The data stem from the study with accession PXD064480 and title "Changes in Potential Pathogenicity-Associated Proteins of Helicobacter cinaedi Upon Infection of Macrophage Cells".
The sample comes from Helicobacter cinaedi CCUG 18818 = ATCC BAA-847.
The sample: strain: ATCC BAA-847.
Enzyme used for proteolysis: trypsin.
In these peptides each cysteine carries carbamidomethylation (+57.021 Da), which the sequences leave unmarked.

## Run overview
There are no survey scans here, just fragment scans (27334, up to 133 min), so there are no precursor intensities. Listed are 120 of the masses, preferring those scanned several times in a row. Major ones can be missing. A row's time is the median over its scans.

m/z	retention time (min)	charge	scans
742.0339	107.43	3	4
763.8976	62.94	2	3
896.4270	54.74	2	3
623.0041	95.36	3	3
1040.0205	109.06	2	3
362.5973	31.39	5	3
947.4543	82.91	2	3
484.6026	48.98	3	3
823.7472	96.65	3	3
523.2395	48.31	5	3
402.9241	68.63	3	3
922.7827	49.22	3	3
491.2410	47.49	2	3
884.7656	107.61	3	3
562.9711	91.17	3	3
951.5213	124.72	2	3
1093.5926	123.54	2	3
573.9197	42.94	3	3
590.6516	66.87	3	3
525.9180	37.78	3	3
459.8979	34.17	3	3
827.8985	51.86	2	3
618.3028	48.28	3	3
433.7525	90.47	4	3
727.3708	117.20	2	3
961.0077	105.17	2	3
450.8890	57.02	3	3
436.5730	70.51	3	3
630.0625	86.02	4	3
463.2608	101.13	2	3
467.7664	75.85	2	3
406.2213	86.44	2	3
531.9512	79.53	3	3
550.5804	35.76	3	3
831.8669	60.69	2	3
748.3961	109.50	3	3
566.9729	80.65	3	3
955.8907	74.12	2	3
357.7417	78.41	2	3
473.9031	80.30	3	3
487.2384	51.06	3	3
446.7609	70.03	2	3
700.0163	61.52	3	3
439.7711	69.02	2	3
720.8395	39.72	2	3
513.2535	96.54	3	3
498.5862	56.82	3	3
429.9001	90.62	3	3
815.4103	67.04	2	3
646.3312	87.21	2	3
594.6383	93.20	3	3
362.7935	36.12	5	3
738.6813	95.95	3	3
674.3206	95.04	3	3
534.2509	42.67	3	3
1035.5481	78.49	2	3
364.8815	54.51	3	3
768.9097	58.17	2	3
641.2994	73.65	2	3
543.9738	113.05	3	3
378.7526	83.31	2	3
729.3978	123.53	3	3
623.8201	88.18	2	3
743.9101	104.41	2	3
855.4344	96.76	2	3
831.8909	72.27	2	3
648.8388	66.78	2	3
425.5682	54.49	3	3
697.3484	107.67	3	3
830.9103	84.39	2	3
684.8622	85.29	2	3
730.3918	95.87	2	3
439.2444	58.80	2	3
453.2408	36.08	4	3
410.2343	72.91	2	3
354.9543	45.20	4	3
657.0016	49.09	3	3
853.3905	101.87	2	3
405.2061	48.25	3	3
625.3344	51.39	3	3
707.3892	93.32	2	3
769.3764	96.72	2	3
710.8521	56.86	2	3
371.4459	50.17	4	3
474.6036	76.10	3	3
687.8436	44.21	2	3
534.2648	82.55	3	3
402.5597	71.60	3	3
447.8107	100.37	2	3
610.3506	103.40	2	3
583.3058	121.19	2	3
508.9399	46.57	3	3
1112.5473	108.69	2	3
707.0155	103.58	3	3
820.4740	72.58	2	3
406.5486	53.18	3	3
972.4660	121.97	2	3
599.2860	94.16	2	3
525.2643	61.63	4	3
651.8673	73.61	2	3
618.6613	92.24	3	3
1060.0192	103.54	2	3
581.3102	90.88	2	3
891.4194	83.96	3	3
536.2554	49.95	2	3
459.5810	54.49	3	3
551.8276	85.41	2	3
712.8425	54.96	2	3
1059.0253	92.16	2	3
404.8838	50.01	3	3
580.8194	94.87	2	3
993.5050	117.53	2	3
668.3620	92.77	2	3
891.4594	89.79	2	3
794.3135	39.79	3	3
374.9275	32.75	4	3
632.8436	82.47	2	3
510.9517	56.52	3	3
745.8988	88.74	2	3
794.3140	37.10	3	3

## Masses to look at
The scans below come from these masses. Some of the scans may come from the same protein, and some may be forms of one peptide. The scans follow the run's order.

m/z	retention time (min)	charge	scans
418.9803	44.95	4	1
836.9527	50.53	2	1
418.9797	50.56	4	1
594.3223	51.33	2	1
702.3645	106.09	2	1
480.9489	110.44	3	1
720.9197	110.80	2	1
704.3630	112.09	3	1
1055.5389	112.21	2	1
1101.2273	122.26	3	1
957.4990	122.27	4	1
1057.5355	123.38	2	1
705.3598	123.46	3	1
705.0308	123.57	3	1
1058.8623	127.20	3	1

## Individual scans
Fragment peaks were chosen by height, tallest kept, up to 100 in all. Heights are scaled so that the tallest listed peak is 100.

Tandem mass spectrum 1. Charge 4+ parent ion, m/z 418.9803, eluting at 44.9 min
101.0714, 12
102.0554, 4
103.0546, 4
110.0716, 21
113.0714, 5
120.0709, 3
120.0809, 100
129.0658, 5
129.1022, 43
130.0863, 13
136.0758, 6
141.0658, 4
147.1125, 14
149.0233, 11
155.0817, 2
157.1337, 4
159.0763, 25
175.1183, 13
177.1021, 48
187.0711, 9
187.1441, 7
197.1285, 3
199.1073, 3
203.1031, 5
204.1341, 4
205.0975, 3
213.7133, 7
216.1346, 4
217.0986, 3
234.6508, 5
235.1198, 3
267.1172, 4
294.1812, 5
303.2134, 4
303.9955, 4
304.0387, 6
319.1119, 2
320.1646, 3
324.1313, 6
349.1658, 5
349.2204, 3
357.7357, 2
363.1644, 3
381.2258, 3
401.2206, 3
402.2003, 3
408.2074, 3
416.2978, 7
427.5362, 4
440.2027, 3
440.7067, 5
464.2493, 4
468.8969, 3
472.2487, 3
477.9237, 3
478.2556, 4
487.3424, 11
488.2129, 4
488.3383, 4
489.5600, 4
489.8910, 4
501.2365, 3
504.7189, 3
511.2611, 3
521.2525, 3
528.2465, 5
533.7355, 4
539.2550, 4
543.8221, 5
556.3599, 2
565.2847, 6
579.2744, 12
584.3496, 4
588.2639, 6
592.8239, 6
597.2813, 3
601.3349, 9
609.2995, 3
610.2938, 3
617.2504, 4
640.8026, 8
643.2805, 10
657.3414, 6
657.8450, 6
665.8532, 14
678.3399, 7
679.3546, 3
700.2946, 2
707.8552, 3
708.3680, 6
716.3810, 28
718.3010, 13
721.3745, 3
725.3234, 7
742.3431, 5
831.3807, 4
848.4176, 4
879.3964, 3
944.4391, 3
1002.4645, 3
Labelled peaks:
a2: 101.07
E immonium: 102.06
b2: 129.07
y1: 175.12
y2: 303.21
y6-17(2+): 349.22
y6(2+): 357.74
y3: 416.30
y12(3+): 477.92
y12(3+) isotope: 478.26
y9(2+): 543.82
y5-17: 584.35
y10-17(2+): 592.82
y10(2+): 601.33
y11-17(2+): 657.34
y11-17(2+) isotope: 657.85
y11(2+): 665.85
y12(2+): 716.38
Suggested sequence: GAITEDRTDLNALKR
Estimated probability: 0.99
Other possibilities: none
Source protein: Malate oxidoreductase (HCBAA847_0111, A0AAI8MKS2)

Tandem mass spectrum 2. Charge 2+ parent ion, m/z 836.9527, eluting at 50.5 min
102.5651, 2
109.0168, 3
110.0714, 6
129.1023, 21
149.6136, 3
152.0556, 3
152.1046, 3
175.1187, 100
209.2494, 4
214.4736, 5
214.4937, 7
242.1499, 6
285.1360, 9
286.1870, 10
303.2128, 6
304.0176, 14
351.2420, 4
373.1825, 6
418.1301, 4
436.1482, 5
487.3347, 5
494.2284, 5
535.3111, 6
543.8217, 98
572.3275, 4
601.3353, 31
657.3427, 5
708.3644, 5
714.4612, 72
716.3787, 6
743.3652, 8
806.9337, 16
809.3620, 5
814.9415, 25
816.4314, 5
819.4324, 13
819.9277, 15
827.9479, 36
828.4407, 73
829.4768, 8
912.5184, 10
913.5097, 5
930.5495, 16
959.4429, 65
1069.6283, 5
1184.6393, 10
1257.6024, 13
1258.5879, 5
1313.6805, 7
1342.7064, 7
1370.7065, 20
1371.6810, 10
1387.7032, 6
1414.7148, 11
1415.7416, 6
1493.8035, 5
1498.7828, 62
Same neutral mass as scan 1, at another charge, but 6 min later. Shared peaks include scan 1's y1, y2, y9(2+), y10(2+) and y12(2+).
Labelled peaks:
y1: 175.12
b3: 242.15
y2-17: 286.19
y2: 303.21
internal-DRT: 373.18
y4: 487.33
y9-17(2+): 535.31
y9(2+): 543.82
y10(2+): 601.34
y11-17(2+): 657.34
y6: 714.46
y12(2+): 716.38
b7: 743.37
prec-18(2+): 827.95
prec-17(2+): 828.44
y8-18: 912.52
y8-17: 913.51
b9: 959.44
y10-17: 1184.64
b12: 1257.60
y11-17: 1313.68
y12-17: 1414.71
b14: 1498.78
Suggested sequence: GAITEDRTDLNALKR
Estimated probability: 0.99
Other possibilities: none
Source protein: Malate oxidoreductase (HCBAA847_0111, A0AAI8MKS2)

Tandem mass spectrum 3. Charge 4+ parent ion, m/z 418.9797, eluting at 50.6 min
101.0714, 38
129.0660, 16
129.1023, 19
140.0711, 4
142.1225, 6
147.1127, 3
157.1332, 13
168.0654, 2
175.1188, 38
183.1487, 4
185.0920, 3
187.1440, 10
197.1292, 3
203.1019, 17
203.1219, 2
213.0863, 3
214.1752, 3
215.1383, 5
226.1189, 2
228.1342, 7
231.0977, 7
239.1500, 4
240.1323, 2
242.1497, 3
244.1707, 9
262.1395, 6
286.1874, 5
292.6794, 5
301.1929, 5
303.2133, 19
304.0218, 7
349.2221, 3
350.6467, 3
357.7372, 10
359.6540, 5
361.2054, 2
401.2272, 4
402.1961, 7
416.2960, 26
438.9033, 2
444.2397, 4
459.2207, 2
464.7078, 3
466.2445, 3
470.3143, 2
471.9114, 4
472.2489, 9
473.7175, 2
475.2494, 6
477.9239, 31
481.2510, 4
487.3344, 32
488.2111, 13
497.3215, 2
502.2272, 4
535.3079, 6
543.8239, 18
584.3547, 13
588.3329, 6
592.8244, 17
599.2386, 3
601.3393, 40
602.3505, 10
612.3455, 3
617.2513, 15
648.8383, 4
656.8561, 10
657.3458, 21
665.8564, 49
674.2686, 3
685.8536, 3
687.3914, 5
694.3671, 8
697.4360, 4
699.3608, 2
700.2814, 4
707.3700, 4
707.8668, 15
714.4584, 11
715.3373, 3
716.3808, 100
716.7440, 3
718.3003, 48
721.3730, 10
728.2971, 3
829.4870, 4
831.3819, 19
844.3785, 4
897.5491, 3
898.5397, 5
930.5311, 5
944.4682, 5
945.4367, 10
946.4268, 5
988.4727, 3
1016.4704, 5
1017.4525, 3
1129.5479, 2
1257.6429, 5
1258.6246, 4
Same neutral mass as scan 2, in a different charge state and at about the same time. Shared peaks include scan 2's b3, y1, y2, y4, y6, y9(2+), y10(2+) and y12(2+).
Labelled peaks:
a2: 101.07
b2: 129.07
y1: 175.12
internal-IT-28: 187.14
internal-IT-18: 197.13
internal-TE-28: 203.10
internal-TE-18: 213.09
internal-IT: 215.14
internal-LN: 228.13
internal-TE: 231.10
b3: 242.15
y4(2+): 244.17
y2-17: 286.19
y5-17(2+): 292.68
y5(2+): 301.19
y2: 303.21
y6-17(2+): 349.22
y6(2+): 357.74
y10(3+): 401.23
y3: 416.30
y11(3+): 444.24
y4-17: 470.31
y12(3+): 477.92
y4: 487.33
internal-DRTD: 488.21
internal-TEDR: 502.23
y9-17(2+): 535.31
y9(2+): 543.82
y5-17: 584.35
y10-17(2+): 592.82
y10(2+): 601.34
y11-18(2+): 656.86
y11-17(2+): 657.35
y11(2+): 665.86
b13(2+): 685.85
y6-17: 697.44
y12-18(2+): 707.37
y12-17(2+): 707.87
y6: 714.46
y12(2+): 716.38
y7: 829.49
y8: 930.53
Suggested sequence: GAITEDRTDLNALKR
Estimated probability: 0.99
Other possibilities: none
Source protein: Malate oxidoreductase (HCBAA847_0111, A0AAI8MKS2)

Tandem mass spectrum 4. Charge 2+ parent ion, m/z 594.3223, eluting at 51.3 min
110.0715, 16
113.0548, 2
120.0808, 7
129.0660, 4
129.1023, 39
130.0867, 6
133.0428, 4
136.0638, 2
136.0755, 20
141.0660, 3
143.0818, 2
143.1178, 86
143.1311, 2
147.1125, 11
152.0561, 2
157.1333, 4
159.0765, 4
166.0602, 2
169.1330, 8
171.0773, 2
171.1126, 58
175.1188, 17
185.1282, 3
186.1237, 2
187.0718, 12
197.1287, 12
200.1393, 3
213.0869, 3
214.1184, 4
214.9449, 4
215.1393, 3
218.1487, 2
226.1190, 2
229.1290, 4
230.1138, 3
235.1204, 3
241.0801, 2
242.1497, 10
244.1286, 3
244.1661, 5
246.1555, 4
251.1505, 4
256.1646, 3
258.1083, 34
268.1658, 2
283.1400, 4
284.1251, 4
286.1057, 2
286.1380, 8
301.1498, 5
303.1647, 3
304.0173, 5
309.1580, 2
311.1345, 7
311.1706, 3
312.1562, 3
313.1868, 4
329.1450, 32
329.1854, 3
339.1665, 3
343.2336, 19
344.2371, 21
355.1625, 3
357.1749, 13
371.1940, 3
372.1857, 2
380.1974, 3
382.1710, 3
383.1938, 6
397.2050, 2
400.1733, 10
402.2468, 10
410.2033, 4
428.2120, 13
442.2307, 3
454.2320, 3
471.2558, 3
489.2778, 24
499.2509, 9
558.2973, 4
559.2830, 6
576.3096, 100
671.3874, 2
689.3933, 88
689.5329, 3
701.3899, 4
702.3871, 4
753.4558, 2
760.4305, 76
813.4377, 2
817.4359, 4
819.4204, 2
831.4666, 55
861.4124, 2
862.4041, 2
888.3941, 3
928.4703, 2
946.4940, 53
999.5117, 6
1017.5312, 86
Labelled peaks:
internal-AA: 143.08
a2: 143.12
internal-AI-28: 157.13
internal-AD-28: 159.08
b2: 171.11
y1: 175.12
internal-AI: 185.13
internal-AD: 187.07
internal-SGV-18: 226.12
y2-17: 229.13
b3: 242.15
internal-SGV: 244.13
y2: 246.16
internal-AAI: 256.16
internal-ADA: 258.11
internal-VAD: 286.14
internal-ADAA: 329.15
b4-18: 339.17
b4: 357.17
internal-DAAI: 371.19
y4: 402.25
b5-18: 410.20
b5: 428.21
a6: 471.26
y5: 489.28
b6: 499.25
y6-18: 558.30
y6-17: 559.28
y6: 576.31
y7-18: 671.39
y7: 689.39
y8: 760.43
y9: 831.47
y10: 946.49
y11-18: 999.51
y11: 1017.53
Suggested sequence: AVADAAISSGVAR
Estimated probability: 0.99
Other possibilities: none
Source protein: Malate oxidoreductase (HCBAA847_0111, A0AAI8MKS2)

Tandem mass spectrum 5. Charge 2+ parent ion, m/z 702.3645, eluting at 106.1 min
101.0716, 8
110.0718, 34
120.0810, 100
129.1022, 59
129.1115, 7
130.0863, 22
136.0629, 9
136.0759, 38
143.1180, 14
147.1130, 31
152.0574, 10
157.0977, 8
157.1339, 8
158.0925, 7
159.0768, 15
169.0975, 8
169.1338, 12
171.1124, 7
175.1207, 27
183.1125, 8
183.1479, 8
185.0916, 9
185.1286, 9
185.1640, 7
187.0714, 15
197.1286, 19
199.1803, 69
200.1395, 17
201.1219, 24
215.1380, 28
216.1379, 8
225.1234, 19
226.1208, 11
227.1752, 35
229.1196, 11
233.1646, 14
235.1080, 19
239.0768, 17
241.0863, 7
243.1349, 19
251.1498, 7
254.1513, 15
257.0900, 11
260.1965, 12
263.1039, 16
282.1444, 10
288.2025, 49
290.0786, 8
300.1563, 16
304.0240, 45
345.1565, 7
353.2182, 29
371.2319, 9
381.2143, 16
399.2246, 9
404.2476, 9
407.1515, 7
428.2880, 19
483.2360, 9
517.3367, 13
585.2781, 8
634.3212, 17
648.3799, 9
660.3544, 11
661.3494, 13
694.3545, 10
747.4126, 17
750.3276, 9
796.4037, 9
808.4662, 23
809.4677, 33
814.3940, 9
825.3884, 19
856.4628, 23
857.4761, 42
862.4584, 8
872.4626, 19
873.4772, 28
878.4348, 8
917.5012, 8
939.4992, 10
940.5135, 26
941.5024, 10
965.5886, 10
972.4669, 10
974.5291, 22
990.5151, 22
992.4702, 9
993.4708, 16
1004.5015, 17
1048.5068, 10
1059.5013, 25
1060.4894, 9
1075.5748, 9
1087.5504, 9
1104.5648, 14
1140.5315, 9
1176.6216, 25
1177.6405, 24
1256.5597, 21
Labelled peaks:
y1-18: 129.10
y1-17: 130.09
y1: 147.11
a2: 159.08
b2: 187.07
y2-18: 216.14
b3-18: 282.14
b3: 300.16
y4: 404.25
y5: 517.34
y6: 648.38
y8: 862.46
y10: 990.52
y11-17: 1087.55
y11: 1104.56
Suggested sequence: DALNGADVMLGLSK
Estimated probability: 0.90
Other possibilities: none
Source protein: Malate oxidoreductase (HCBAA847_0111, A0AAI8MKS2)

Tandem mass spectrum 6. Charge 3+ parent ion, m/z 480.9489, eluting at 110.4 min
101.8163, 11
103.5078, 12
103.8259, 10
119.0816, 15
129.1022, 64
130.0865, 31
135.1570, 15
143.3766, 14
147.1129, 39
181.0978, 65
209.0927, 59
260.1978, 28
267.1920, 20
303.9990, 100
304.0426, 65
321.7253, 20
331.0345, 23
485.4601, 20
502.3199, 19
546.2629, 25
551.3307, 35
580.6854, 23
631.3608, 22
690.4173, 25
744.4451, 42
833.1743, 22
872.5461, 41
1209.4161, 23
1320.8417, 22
Labelled peaks:
y1-18: 129.10
y1-17: 130.09
y1: 147.11
b2-18: 209.09
y2: 260.20
y4: 502.32
y9(2+): 551.33
y5: 631.36
y6: 744.45
y7: 872.55
Suggested sequence: EPITQKLEELLK
Estimated probability: 0.99
Other possibilities: none
Source protein: Malate oxidoreductase (HCBAA847_0111, A0AAI8MKS2)

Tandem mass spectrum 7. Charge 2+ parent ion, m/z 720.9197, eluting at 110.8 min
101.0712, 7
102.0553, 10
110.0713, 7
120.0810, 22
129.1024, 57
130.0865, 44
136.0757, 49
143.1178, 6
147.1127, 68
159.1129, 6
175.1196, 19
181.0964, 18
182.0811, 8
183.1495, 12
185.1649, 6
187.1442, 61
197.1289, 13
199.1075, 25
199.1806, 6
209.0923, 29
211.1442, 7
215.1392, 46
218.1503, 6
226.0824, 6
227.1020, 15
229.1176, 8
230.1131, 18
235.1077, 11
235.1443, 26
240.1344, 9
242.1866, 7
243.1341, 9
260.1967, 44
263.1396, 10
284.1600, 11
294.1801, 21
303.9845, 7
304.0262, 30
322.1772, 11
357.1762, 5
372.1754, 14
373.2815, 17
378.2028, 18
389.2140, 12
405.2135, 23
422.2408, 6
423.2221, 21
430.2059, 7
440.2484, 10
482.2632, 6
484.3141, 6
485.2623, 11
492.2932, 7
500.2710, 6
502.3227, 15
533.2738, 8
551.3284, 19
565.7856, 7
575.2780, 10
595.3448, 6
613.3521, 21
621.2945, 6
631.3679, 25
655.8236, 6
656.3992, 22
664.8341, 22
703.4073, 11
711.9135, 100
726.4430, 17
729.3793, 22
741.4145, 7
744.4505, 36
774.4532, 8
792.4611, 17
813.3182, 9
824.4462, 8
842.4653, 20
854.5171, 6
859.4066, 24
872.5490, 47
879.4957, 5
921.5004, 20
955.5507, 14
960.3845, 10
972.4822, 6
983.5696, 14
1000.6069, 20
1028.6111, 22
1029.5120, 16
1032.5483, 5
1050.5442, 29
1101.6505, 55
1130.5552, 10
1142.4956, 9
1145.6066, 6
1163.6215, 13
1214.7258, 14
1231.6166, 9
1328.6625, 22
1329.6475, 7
The same neutral mass as scan 6, in a different charge state and at about the same time. Shared peaks include scan 6's y1, y2, y4, y5, y6, y7 and y9(2+).
Labelled peaks:
Q immonium: 101.07
a1: 102.06
y1-18: 129.10
y1-17: 130.09
y1: 147.11
internal-PI-28: 183.15
a2: 199.11
b2-18: 209.09
internal-PI: 211.14
b2: 227.10
internal-TQ: 230.11
y2-18: 242.19
internal-LE: 243.13
y2: 260.20
b3-18: 322.18
internal-LEE: 372.18
y3: 373.28
b4-18: 423.22
internal-PITQ: 440.25
y4-18: 484.31
internal-LEEL: 485.26
y8-17(2+): 492.29
internal-KLEE: 500.27
y4: 502.32
y9(2+): 551.33
y5-18: 613.35
y5: 631.37
y11(2+): 656.40
prec-18(2+): 711.91
y6-18: 726.44
y6: 744.45
b7-18: 792.46
y7: 872.55
b8-18: 921.50
y8-17: 983.57
y8: 1000.61
b9-18: 1050.54
y9: 1101.65
b10-18: 1163.62
y10: 1214.73
Suggested sequence: EPITQKLEELLK
Estimated probability: 0.99
Other possibilities: none
Source protein: Malate oxidoreductase (HCBAA847_0111, A0AAI8MKS2)
Likely co-fragmented peptide: TLYVLDEPTTGLHFADVDR/3 at m/z 721.36, with y1 175.12, b2 215.14, b3 378.20, y3 389.21, y5 575.28, y7 859.41, y9 1029.51, y10 1130.56, y12 1328.66

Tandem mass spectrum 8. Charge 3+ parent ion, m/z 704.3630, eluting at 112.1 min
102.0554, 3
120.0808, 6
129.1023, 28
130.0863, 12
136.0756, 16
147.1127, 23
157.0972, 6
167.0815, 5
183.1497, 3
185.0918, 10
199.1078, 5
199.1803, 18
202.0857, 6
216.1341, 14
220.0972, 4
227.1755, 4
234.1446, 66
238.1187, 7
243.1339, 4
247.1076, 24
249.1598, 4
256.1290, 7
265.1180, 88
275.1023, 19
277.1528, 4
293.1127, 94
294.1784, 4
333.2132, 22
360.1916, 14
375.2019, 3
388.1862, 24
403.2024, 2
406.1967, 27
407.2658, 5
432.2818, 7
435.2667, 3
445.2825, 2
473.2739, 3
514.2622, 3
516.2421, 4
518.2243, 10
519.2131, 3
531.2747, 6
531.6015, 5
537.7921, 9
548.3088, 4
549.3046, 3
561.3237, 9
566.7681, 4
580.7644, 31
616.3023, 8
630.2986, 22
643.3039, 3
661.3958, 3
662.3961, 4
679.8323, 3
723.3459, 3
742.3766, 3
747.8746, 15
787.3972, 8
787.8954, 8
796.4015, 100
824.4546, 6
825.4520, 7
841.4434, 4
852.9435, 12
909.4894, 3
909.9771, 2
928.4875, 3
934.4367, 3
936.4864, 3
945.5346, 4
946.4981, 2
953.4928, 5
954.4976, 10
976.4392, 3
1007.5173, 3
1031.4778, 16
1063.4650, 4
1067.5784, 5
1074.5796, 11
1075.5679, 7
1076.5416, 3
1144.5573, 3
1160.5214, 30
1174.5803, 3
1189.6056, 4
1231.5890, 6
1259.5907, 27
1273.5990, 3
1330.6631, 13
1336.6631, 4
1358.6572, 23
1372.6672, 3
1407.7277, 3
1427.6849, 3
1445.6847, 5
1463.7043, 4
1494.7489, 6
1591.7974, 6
Labelled peaks:
a1: 102.06
F immonium: 120.08
y1-18: 129.10
y1-17: 130.09
Y immonium: 136.08
y1: 147.11
internal-PS-28: 157.10
internal-PS-18: 167.08
internal-PS: 185.09
internal-II-28: 199.18
y2-18: 216.13
internal-II: 227.18
y2: 234.14
internal-PSA-18: 238.12
internal-YI-28: 249.16
internal-PSA: 256.13
a2: 265.12
b2-18: 275.10
internal-YI: 277.15
b2: 293.11
y3: 333.21
b3-18: 388.19
b3: 406.20
y4: 432.28
y8(2+): 473.27
internal-DERL: 514.26
internal-PSAFD: 518.22
y9(2+): 537.79
y5: 561.32
y13(2+): 747.87
y14-18(2+): 787.40
y14-17(2+): 787.90
y14(2+): 796.40
y15(2+): 852.94
y16(2+): 909.49
y8: 945.53
y9: 1074.58
y10: 1189.61
y11: 1336.66
y13: 1494.75
y14: 1591.80
Suggested sequence: EYIIPSAFDERLDEVVSK as its M+1 isotope
Estimated probability: 0.99
Other possibilities: none
Source protein: Malate oxidoreductase (HCBAA847_0111, A0AAI8MKS2)

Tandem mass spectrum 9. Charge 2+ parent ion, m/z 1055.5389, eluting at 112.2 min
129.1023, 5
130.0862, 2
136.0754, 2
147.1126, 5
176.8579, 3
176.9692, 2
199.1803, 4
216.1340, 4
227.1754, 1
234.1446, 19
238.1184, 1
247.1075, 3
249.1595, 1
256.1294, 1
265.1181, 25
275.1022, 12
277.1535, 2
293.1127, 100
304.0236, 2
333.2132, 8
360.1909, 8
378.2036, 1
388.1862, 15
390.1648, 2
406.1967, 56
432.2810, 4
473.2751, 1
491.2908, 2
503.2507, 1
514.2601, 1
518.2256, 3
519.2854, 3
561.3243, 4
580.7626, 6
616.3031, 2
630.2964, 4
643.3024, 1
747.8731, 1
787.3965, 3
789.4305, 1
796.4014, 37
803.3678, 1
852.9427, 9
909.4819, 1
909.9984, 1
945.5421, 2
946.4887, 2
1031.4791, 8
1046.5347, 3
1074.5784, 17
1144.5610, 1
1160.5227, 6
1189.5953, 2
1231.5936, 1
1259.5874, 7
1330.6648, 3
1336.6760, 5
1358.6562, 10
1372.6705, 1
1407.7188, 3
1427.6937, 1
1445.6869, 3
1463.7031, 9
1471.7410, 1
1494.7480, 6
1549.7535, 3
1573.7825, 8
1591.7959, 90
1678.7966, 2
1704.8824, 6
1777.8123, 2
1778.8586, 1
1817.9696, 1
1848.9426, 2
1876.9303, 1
Labelled peaks:
y1-18: 129.10
y1-17: 130.09
Y immonium: 136.08
y1: 147.11
internal-II-28: 199.18
y2-18: 216.13
internal-II: 227.18
y2: 234.14
internal-PSA-18: 238.12
internal-YI-28: 249.16
internal-PSA: 256.13
a2: 265.12
b2-18: 275.10
internal-YI: 277.15
b2: 293.11
y3: 333.21
a3: 378.20
b3-18: 388.19
b3: 406.20
y4: 432.28
internal-DERL: 514.26
internal-PSAFD: 518.23
b4: 519.29
y5: 561.32
y13(2+): 747.87
y14-18(2+): 787.40
y7: 789.43
y14(2+): 796.40
y15(2+): 852.94
y16(2+): 909.48
y8: 945.54
prec-18(2+): 1046.53
y9: 1074.58
y10: 1189.60
y11: 1336.68
y12: 1407.72
y13: 1494.75
b13: 1549.75
y14-18: 1573.78
y14: 1591.80
b14: 1678.80
y15: 1704.88
y16: 1817.97
a16: 1848.94
b16: 1876.93
Suggested sequence: EYIIPSAFDERLDEVVSK
Estimated probability: 0.99
Other possibilities: none
Source protein: Malate oxidoreductase (HCBAA847_0111, A0AAI8MKS2)

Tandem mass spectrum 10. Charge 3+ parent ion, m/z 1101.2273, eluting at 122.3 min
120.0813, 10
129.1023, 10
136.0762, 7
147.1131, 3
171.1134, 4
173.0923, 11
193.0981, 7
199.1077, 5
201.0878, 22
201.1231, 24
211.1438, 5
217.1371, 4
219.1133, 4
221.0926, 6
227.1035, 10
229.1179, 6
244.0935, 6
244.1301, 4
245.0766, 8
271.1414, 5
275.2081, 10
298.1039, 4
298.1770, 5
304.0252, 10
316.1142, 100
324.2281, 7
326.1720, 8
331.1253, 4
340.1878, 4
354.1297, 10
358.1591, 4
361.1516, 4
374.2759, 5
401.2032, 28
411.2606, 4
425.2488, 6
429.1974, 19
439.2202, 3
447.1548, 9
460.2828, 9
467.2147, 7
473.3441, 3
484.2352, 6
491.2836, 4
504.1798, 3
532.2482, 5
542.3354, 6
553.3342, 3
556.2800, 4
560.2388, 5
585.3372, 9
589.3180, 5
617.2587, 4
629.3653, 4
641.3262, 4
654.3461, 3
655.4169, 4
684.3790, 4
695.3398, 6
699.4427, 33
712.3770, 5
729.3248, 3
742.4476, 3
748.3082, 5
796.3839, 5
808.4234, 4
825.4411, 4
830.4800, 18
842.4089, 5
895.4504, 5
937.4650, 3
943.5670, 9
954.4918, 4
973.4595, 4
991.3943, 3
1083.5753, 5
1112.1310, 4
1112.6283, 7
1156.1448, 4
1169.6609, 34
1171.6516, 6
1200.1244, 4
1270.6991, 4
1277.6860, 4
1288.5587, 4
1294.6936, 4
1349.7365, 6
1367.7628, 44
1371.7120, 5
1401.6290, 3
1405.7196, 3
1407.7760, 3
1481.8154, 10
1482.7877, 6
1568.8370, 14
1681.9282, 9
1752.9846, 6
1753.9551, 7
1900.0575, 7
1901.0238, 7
Labelled peaks:
F immonium: 120.08
y1-18: 129.10
y1: 147.11
internal-PT-28: 171.11
a2: 173.09
internal-PT: 199.11
b2: 201.09
internal-LS: 201.12
internal-PL: 211.14
internal-FA: 219.11
internal-PE: 227.10
internal-DI: 229.12
internal-NE: 244.09
internal-ED: 245.08
y2: 275.21
b3-18: 298.10
internal-SPL: 298.18
b3: 316.11
internal-PLI: 324.23
internal-PEV: 326.17
internal-NES: 331.13
internal-PEI: 340.19
internal-EDI: 358.16
y3: 374.28
a4: 401.20
internal-SPLI: 411.26
b4: 429.20
y4: 473.34
a5: 532.25
internal-PLIFA: 542.34
internal-PEVVK: 553.33
b5: 560.24
y10(2+): 585.34
b6: 617.26
internal-PLIFAL: 655.42
y12(2+): 684.38
y6: 699.44
b7: 748.31
y7: 830.48
y8: 943.57
b9: 991.39
y20(2+): 1112.13
y20(2+) isotope: 1112.63
y10: 1169.66
y11: 1270.70
b12: 1288.56
y12-18: 1349.74
y12: 1367.76
b13: 1401.63
y13: 1481.82
y14: 1568.84
y15: 1681.93
y16: 1752.98
y17: 1900.06
Suggested sequence: AEDIMGMNESPLIFALSNPTPEIMPEVVKK as its M+1 isotope
Estimated probability: 0.95
Other possibilities: none
Source protein: Malate oxidoreductase (HCBAA847_0111, A0AAI8MKS2)

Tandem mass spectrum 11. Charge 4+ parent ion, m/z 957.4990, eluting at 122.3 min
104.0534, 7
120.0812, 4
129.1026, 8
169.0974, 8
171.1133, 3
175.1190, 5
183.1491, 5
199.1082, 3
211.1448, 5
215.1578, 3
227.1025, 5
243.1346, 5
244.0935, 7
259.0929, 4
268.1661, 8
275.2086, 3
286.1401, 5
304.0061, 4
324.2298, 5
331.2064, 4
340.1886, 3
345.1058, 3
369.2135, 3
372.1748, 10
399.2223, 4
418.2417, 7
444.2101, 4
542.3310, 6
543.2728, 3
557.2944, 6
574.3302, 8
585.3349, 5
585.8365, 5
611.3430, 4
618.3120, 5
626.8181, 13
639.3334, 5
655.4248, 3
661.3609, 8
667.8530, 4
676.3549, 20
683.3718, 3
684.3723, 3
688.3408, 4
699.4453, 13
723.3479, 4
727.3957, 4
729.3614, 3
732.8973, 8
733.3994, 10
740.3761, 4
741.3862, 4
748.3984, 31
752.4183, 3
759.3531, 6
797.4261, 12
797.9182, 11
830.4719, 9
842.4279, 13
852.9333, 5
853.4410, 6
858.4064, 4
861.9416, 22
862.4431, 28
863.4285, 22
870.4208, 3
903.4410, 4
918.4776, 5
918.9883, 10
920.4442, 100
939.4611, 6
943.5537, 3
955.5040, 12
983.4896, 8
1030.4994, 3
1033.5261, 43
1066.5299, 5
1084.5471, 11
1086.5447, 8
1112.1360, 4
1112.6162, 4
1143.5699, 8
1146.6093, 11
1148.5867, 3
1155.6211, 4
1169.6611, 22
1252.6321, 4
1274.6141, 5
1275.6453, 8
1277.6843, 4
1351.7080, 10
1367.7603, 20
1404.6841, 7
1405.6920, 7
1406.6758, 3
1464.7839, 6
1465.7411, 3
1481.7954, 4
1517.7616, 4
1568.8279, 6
Labelled peaks:
M immonium: 104.05
F immonium: 120.08
y1-18: 129.10
y2: 275.21
b3: 286.14
internal-PLI: 324.23
internal-PEI: 340.19
b4: 399.22
internal-KAED: 444.21
internal-PLIFA: 542.33
y10(2+): 585.33
y10(2+) isotope: 585.84
y12(2+): 684.37
y6: 699.45
b7: 727.40
y13-17(2+): 732.90
y13-17(2+) isotope: 733.40
b14(2+): 759.35
y7: 830.47
b8: 842.43
y8: 943.55
b9: 955.50
b10: 1086.54
y20(2+): 1112.14
b11: 1143.57
y21(2+): 1155.62
y10: 1169.66
b12: 1274.61
y12: 1367.76
y13-17: 1464.78
y13: 1481.80
y14: 1568.83
Suggested sequence: GDLLKAEDIMGMNESPLIFALSNPTPEIMPEVVKK
Estimated probability: 0.99
Other possibilities: none
Source protein: Malate oxidoreductase (HCBAA847_0111, A0AAI8MKS2)

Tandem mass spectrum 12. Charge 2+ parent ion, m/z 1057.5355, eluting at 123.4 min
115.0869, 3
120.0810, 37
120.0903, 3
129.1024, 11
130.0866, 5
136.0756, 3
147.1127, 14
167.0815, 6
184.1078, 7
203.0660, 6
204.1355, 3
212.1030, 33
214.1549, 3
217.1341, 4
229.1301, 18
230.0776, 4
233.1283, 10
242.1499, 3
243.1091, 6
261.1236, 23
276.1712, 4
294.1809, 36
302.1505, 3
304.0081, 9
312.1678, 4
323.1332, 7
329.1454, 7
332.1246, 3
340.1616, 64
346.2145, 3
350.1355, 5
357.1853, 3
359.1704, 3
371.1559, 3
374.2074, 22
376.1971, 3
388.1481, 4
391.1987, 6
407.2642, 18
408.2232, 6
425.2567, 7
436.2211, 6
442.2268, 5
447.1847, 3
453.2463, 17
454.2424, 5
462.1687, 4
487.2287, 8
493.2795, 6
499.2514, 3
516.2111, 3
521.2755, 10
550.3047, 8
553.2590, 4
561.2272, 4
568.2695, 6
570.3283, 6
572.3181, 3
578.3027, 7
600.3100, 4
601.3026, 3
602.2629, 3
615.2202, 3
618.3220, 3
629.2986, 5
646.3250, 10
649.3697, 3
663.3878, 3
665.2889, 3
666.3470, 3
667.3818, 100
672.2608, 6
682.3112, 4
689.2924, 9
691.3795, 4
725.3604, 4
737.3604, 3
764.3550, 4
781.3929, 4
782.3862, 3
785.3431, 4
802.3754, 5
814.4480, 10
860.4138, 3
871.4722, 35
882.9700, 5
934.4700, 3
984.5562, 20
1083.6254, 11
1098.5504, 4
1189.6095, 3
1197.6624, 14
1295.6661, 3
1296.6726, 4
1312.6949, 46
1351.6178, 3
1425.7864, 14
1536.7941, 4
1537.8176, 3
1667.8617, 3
Labelled peaks:
F immonium: 120.08
y1-18: 129.10
y1-17: 130.09
Y immonium: 136.08
y1: 147.11
internal-PN-28: 184.11
b2: 203.07
internal-PN: 212.10
internal-QI-28: 214.15
internal-N[Deamidated]N: 230.08
internal-PY-28: 233.13
internal-QI: 242.15
internal-NQ: 243.11
internal-PY: 261.12
y2-18: 276.17
y2: 294.18
internal-GFP: 302.15
internal-N[Deamidated]NV: 329.15
b3-18: 332.12
internal-PNQ: 340.16
b3: 350.14
internal-FPN: 359.17
internal-PYI: 374.21
y3: 407.26
internal-IN[Deamidated]NV: 442.23
b4: 447.18
internal-PNQI: 453.25
internal-FPNQ: 487.23
internal-FPYI: 521.28
b5: 561.23
internal-PNQIN[Deamidated]: 568.27
y4: 570.33
y5: 667.38
b6-17: 672.26
internal-PNQIN[Deamidated]N: 682.31
b6: 689.29
b7-17: 785.34
b7: 802.38
y6: 814.45
y7: 871.47
y15(2+): 882.97
y8: 984.56
y9: 1083.63
y10: 1197.66
y11-17: 1295.67
y11-17 isotope: 1296.67
y11: 1312.69
y12: 1425.79
y13-17: 1536.79
y14: 1667.86
Suggested sequence: SDFPNQIN[Deamidated]NVLGFPYIFK
Estimated probability: 0.95
Other possibilities: none
Source protein: Malate oxidoreductase (HCBAA847_0111, A0AAI8MKS2)

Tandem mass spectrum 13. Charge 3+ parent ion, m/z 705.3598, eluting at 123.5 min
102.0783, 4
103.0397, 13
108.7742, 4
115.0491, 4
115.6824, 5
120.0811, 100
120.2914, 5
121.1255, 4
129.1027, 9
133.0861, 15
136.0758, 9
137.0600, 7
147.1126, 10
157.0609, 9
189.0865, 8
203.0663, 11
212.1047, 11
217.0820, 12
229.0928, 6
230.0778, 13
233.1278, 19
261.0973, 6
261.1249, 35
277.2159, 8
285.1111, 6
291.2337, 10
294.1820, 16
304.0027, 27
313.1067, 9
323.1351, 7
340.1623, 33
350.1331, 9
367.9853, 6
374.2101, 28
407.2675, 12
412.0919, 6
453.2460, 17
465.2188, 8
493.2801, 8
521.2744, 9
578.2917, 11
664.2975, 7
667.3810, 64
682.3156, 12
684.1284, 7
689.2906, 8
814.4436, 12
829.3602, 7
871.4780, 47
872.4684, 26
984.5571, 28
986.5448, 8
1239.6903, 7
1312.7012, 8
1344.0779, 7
Labelled peaks:
F immonium: 120.08
y1-18: 129.10
Y immonium: 136.08
y1: 147.11
b2: 203.07
internal-PN: 212.10
internal-N[Deamidated]N: 230.08
internal-PY-28: 233.13
internal-PY: 261.12
y2: 294.18
internal-PNQ: 340.16
b3: 350.13
internal-PYI: 374.21
y3: 407.27
internal-PNQI: 453.25
internal-FPYI: 521.27
y5: 667.38
internal-PNQIN[Deamidated]N: 682.32
b6: 689.29
y6: 814.44
y7: 871.48
y8: 984.56
y11: 1312.70
Suggested sequence: SDFPNQIN[Deamidated]NVLGFPYIFK
Estimated probability: 0.45
Other possibilities: SDFPNQINN[Deamidated]VLGFPYIFK [0.45]
Source protein: Malate oxidoreductase (HCBAA847_0111, A0AAI8MKS2)

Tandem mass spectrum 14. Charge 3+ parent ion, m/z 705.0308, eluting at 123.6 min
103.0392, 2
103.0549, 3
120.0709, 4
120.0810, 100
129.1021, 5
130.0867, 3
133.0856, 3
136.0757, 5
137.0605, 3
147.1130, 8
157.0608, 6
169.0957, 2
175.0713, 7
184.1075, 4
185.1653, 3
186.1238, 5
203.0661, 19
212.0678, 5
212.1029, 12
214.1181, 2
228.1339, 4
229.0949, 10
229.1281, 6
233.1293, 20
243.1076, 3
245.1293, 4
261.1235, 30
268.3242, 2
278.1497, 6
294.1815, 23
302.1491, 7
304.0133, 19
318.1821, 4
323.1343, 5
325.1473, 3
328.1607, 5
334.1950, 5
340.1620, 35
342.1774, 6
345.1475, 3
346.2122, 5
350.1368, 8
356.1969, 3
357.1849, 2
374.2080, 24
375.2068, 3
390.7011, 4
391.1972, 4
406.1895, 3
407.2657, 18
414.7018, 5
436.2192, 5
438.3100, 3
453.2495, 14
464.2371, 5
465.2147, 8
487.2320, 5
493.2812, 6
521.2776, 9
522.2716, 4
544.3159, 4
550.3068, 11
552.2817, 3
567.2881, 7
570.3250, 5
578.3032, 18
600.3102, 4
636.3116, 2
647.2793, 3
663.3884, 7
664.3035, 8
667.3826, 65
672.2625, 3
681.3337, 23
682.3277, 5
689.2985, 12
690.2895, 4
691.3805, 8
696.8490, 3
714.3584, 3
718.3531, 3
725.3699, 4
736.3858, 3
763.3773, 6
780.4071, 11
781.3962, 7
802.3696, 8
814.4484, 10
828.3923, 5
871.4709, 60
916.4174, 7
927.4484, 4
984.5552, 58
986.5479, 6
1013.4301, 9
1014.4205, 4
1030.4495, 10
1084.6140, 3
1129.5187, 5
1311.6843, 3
Compared with scan 12, this peptide measures about 0.99 Da lighter. The peaks in common include that scan's y1, y2, y3, y4, y5, y6, y7 and y8.
Labelled peaks:
F immonium: 120.08
y1-18: 129.10
y1-17: 130.09
Y immonium: 136.08
y1: 147.11
a2: 175.07
internal-PN-28: 184.11
internal-NV-28: 186.12
b2: 203.07
internal-PN: 212.10
internal-NV: 214.12
internal-IN: 228.13
internal-NN: 229.09
internal-PY-28: 233.13
internal-NQ: 243.11
internal-FP: 245.13
internal-PY: 261.12
y2: 294.18
internal-GFP: 302.15
internal-LGF: 318.18
internal-NNV: 328.16
y5(2+): 334.20
internal-PNQ: 340.16
internal-INN: 342.18
b3: 350.14
internal-PYI: 374.21
y3: 407.27
internal-GFPY: 465.21
internal-FPNQ: 487.23
internal-FPYI: 521.28
internal-PNQIN: 567.29
y4: 570.33
y5: 667.38
b6-17: 672.26
internal-PNQINN: 681.33
b6: 689.30
b7: 802.37
y6: 814.45
y7: 871.47
b8: 916.42
y8: 984.56
b9-17: 1013.43
b9: 1030.45
b10: 1129.52
Suggested sequence: SDFPNQINNVLGFPYIFK
Estimated probability: 0.99
Other possibilities: none
Source protein: Malate oxidoreductase (HCBAA847_0111, A0AAI8MKS2)

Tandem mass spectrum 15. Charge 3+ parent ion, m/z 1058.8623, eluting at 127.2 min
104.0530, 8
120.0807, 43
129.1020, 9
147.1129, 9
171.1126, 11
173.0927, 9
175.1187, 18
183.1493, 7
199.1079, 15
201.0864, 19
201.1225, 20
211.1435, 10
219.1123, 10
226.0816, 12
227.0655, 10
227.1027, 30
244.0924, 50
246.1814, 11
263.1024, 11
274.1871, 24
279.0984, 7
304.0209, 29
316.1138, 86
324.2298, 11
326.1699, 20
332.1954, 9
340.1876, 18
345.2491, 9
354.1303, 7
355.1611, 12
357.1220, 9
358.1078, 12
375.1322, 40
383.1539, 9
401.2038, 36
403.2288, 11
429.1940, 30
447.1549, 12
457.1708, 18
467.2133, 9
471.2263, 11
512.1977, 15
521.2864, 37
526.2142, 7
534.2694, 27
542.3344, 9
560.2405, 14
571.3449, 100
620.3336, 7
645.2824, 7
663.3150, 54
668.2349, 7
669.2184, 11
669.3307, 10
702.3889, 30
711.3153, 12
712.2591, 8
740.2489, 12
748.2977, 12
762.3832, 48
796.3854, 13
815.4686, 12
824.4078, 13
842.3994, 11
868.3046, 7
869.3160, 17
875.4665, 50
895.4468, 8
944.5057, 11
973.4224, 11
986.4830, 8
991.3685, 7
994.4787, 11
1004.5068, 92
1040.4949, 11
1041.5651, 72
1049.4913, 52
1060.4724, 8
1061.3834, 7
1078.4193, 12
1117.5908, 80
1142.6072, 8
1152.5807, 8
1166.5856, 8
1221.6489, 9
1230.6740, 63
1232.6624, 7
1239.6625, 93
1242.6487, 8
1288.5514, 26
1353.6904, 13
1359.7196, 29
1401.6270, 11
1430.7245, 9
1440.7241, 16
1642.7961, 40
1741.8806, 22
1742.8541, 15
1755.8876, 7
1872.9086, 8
Labelled peaks:
M immonium: 104.05
F immonium: 120.08
y1-18: 129.10
y1: 147.11
a2: 173.09
b2: 201.09
y2: 246.18
b3: 316.11
internal-PLI: 324.23
internal-PEV: 326.17
internal-IFA: 332.20
internal-PEI: 340.19
y3: 345.25
internal-MNE-18: 357.12
internal-MNE: 375.13
a4: 401.20
b4: 429.19
internal-PEIM: 471.23
y9(2+): 521.29
internal-PLIFA: 542.33
b5: 560.24
y5: 571.34
y11(2+): 620.33
internal-PTPEIM: 669.33
y6: 702.39
b7: 748.30
y7: 815.47
y8: 944.51
b9: 991.37
y9: 1041.57
b10-17: 1061.38
b10: 1078.42
y10: 1142.61
y11-18: 1221.65
y11: 1239.66
b12: 1288.55
y12: 1353.69
b13: 1401.63
y13: 1440.72
Suggested sequence: AEDIMGMNESPLIFALSNPTPEIMPEVVK as its M+2 isotope
Estimated probability: 0.99
Other possibilities: none
Source protein: Malate oxidoreductase (HCBAA847_0111, A0AAI8MKS2)

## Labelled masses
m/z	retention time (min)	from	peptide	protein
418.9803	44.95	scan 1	GAITEDRTDLNALKR	Malate oxidoreductase (A0AAI8MKS2)
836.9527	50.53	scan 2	GAITEDRTDLNALKR	Malate oxidoreductase (A0AAI8MKS2)
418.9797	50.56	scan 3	GAITEDRTDLNALKR	Malate oxidoreductase (A0AAI8MKS2)
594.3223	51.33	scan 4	AVADAAISSGVAR	Malate oxidoreductase (A0AAI8MKS2)
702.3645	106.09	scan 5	DALNGADVMLGLSK	Malate oxidoreductase (A0AAI8MKS2)
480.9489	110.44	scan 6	EPITQKLEELLK	Malate oxidoreductase (A0AAI8MKS2)
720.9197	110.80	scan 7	EPITQKLEELLK	Malate oxidoreductase (A0AAI8MKS2)
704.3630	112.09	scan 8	EYIIPSAFDERLDEVVSK as its M+1 isotope	Malate oxidoreductase (A0AAI8MKS2)
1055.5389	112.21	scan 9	EYIIPSAFDERLDEVVSK	Malate oxidoreductase (A0AAI8MKS2)
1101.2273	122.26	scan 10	AEDIMGMNESPLIFALSNPTPEIMPEVVKK as its M+1 isotope	Malate oxidoreductase (A0AAI8MKS2)
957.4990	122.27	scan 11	GDLLKAEDIMGMNESPLIFALSNPTPEIMPEVVKK	Malate oxidoreductase (A0AAI8MKS2)
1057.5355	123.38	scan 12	SDFPNQIN[Deamidated]NVLGFPYIFK	Malate oxidoreductase (A0AAI8MKS2)
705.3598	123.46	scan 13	SDFPNQIN[Deamidated]NVLGFPYIFK (uncertain)	Malate oxidoreductase (A0AAI8MKS2)
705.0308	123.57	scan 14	SDFPNQINNVLGFPYIFK	Malate oxidoreductase (A0AAI8MKS2)
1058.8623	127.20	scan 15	AEDIMGMNESPLIFALSNPTPEIMPEVVK as its M+2 isotope	Malate oxidoreductase (A0AAI8MKS2)

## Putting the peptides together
- Scans 1, 2, 3, 4, 5, 6, 7, 8, 9, 10, 11, 12, 13, 14 and 15: 9 peptides of Malate oxidoreductase (HCBAA847_0111, A0AAI8MKS2). These scans cover residues 222-236, 249-297, 309-326, 354-365 and 373-403 of its 404 residues.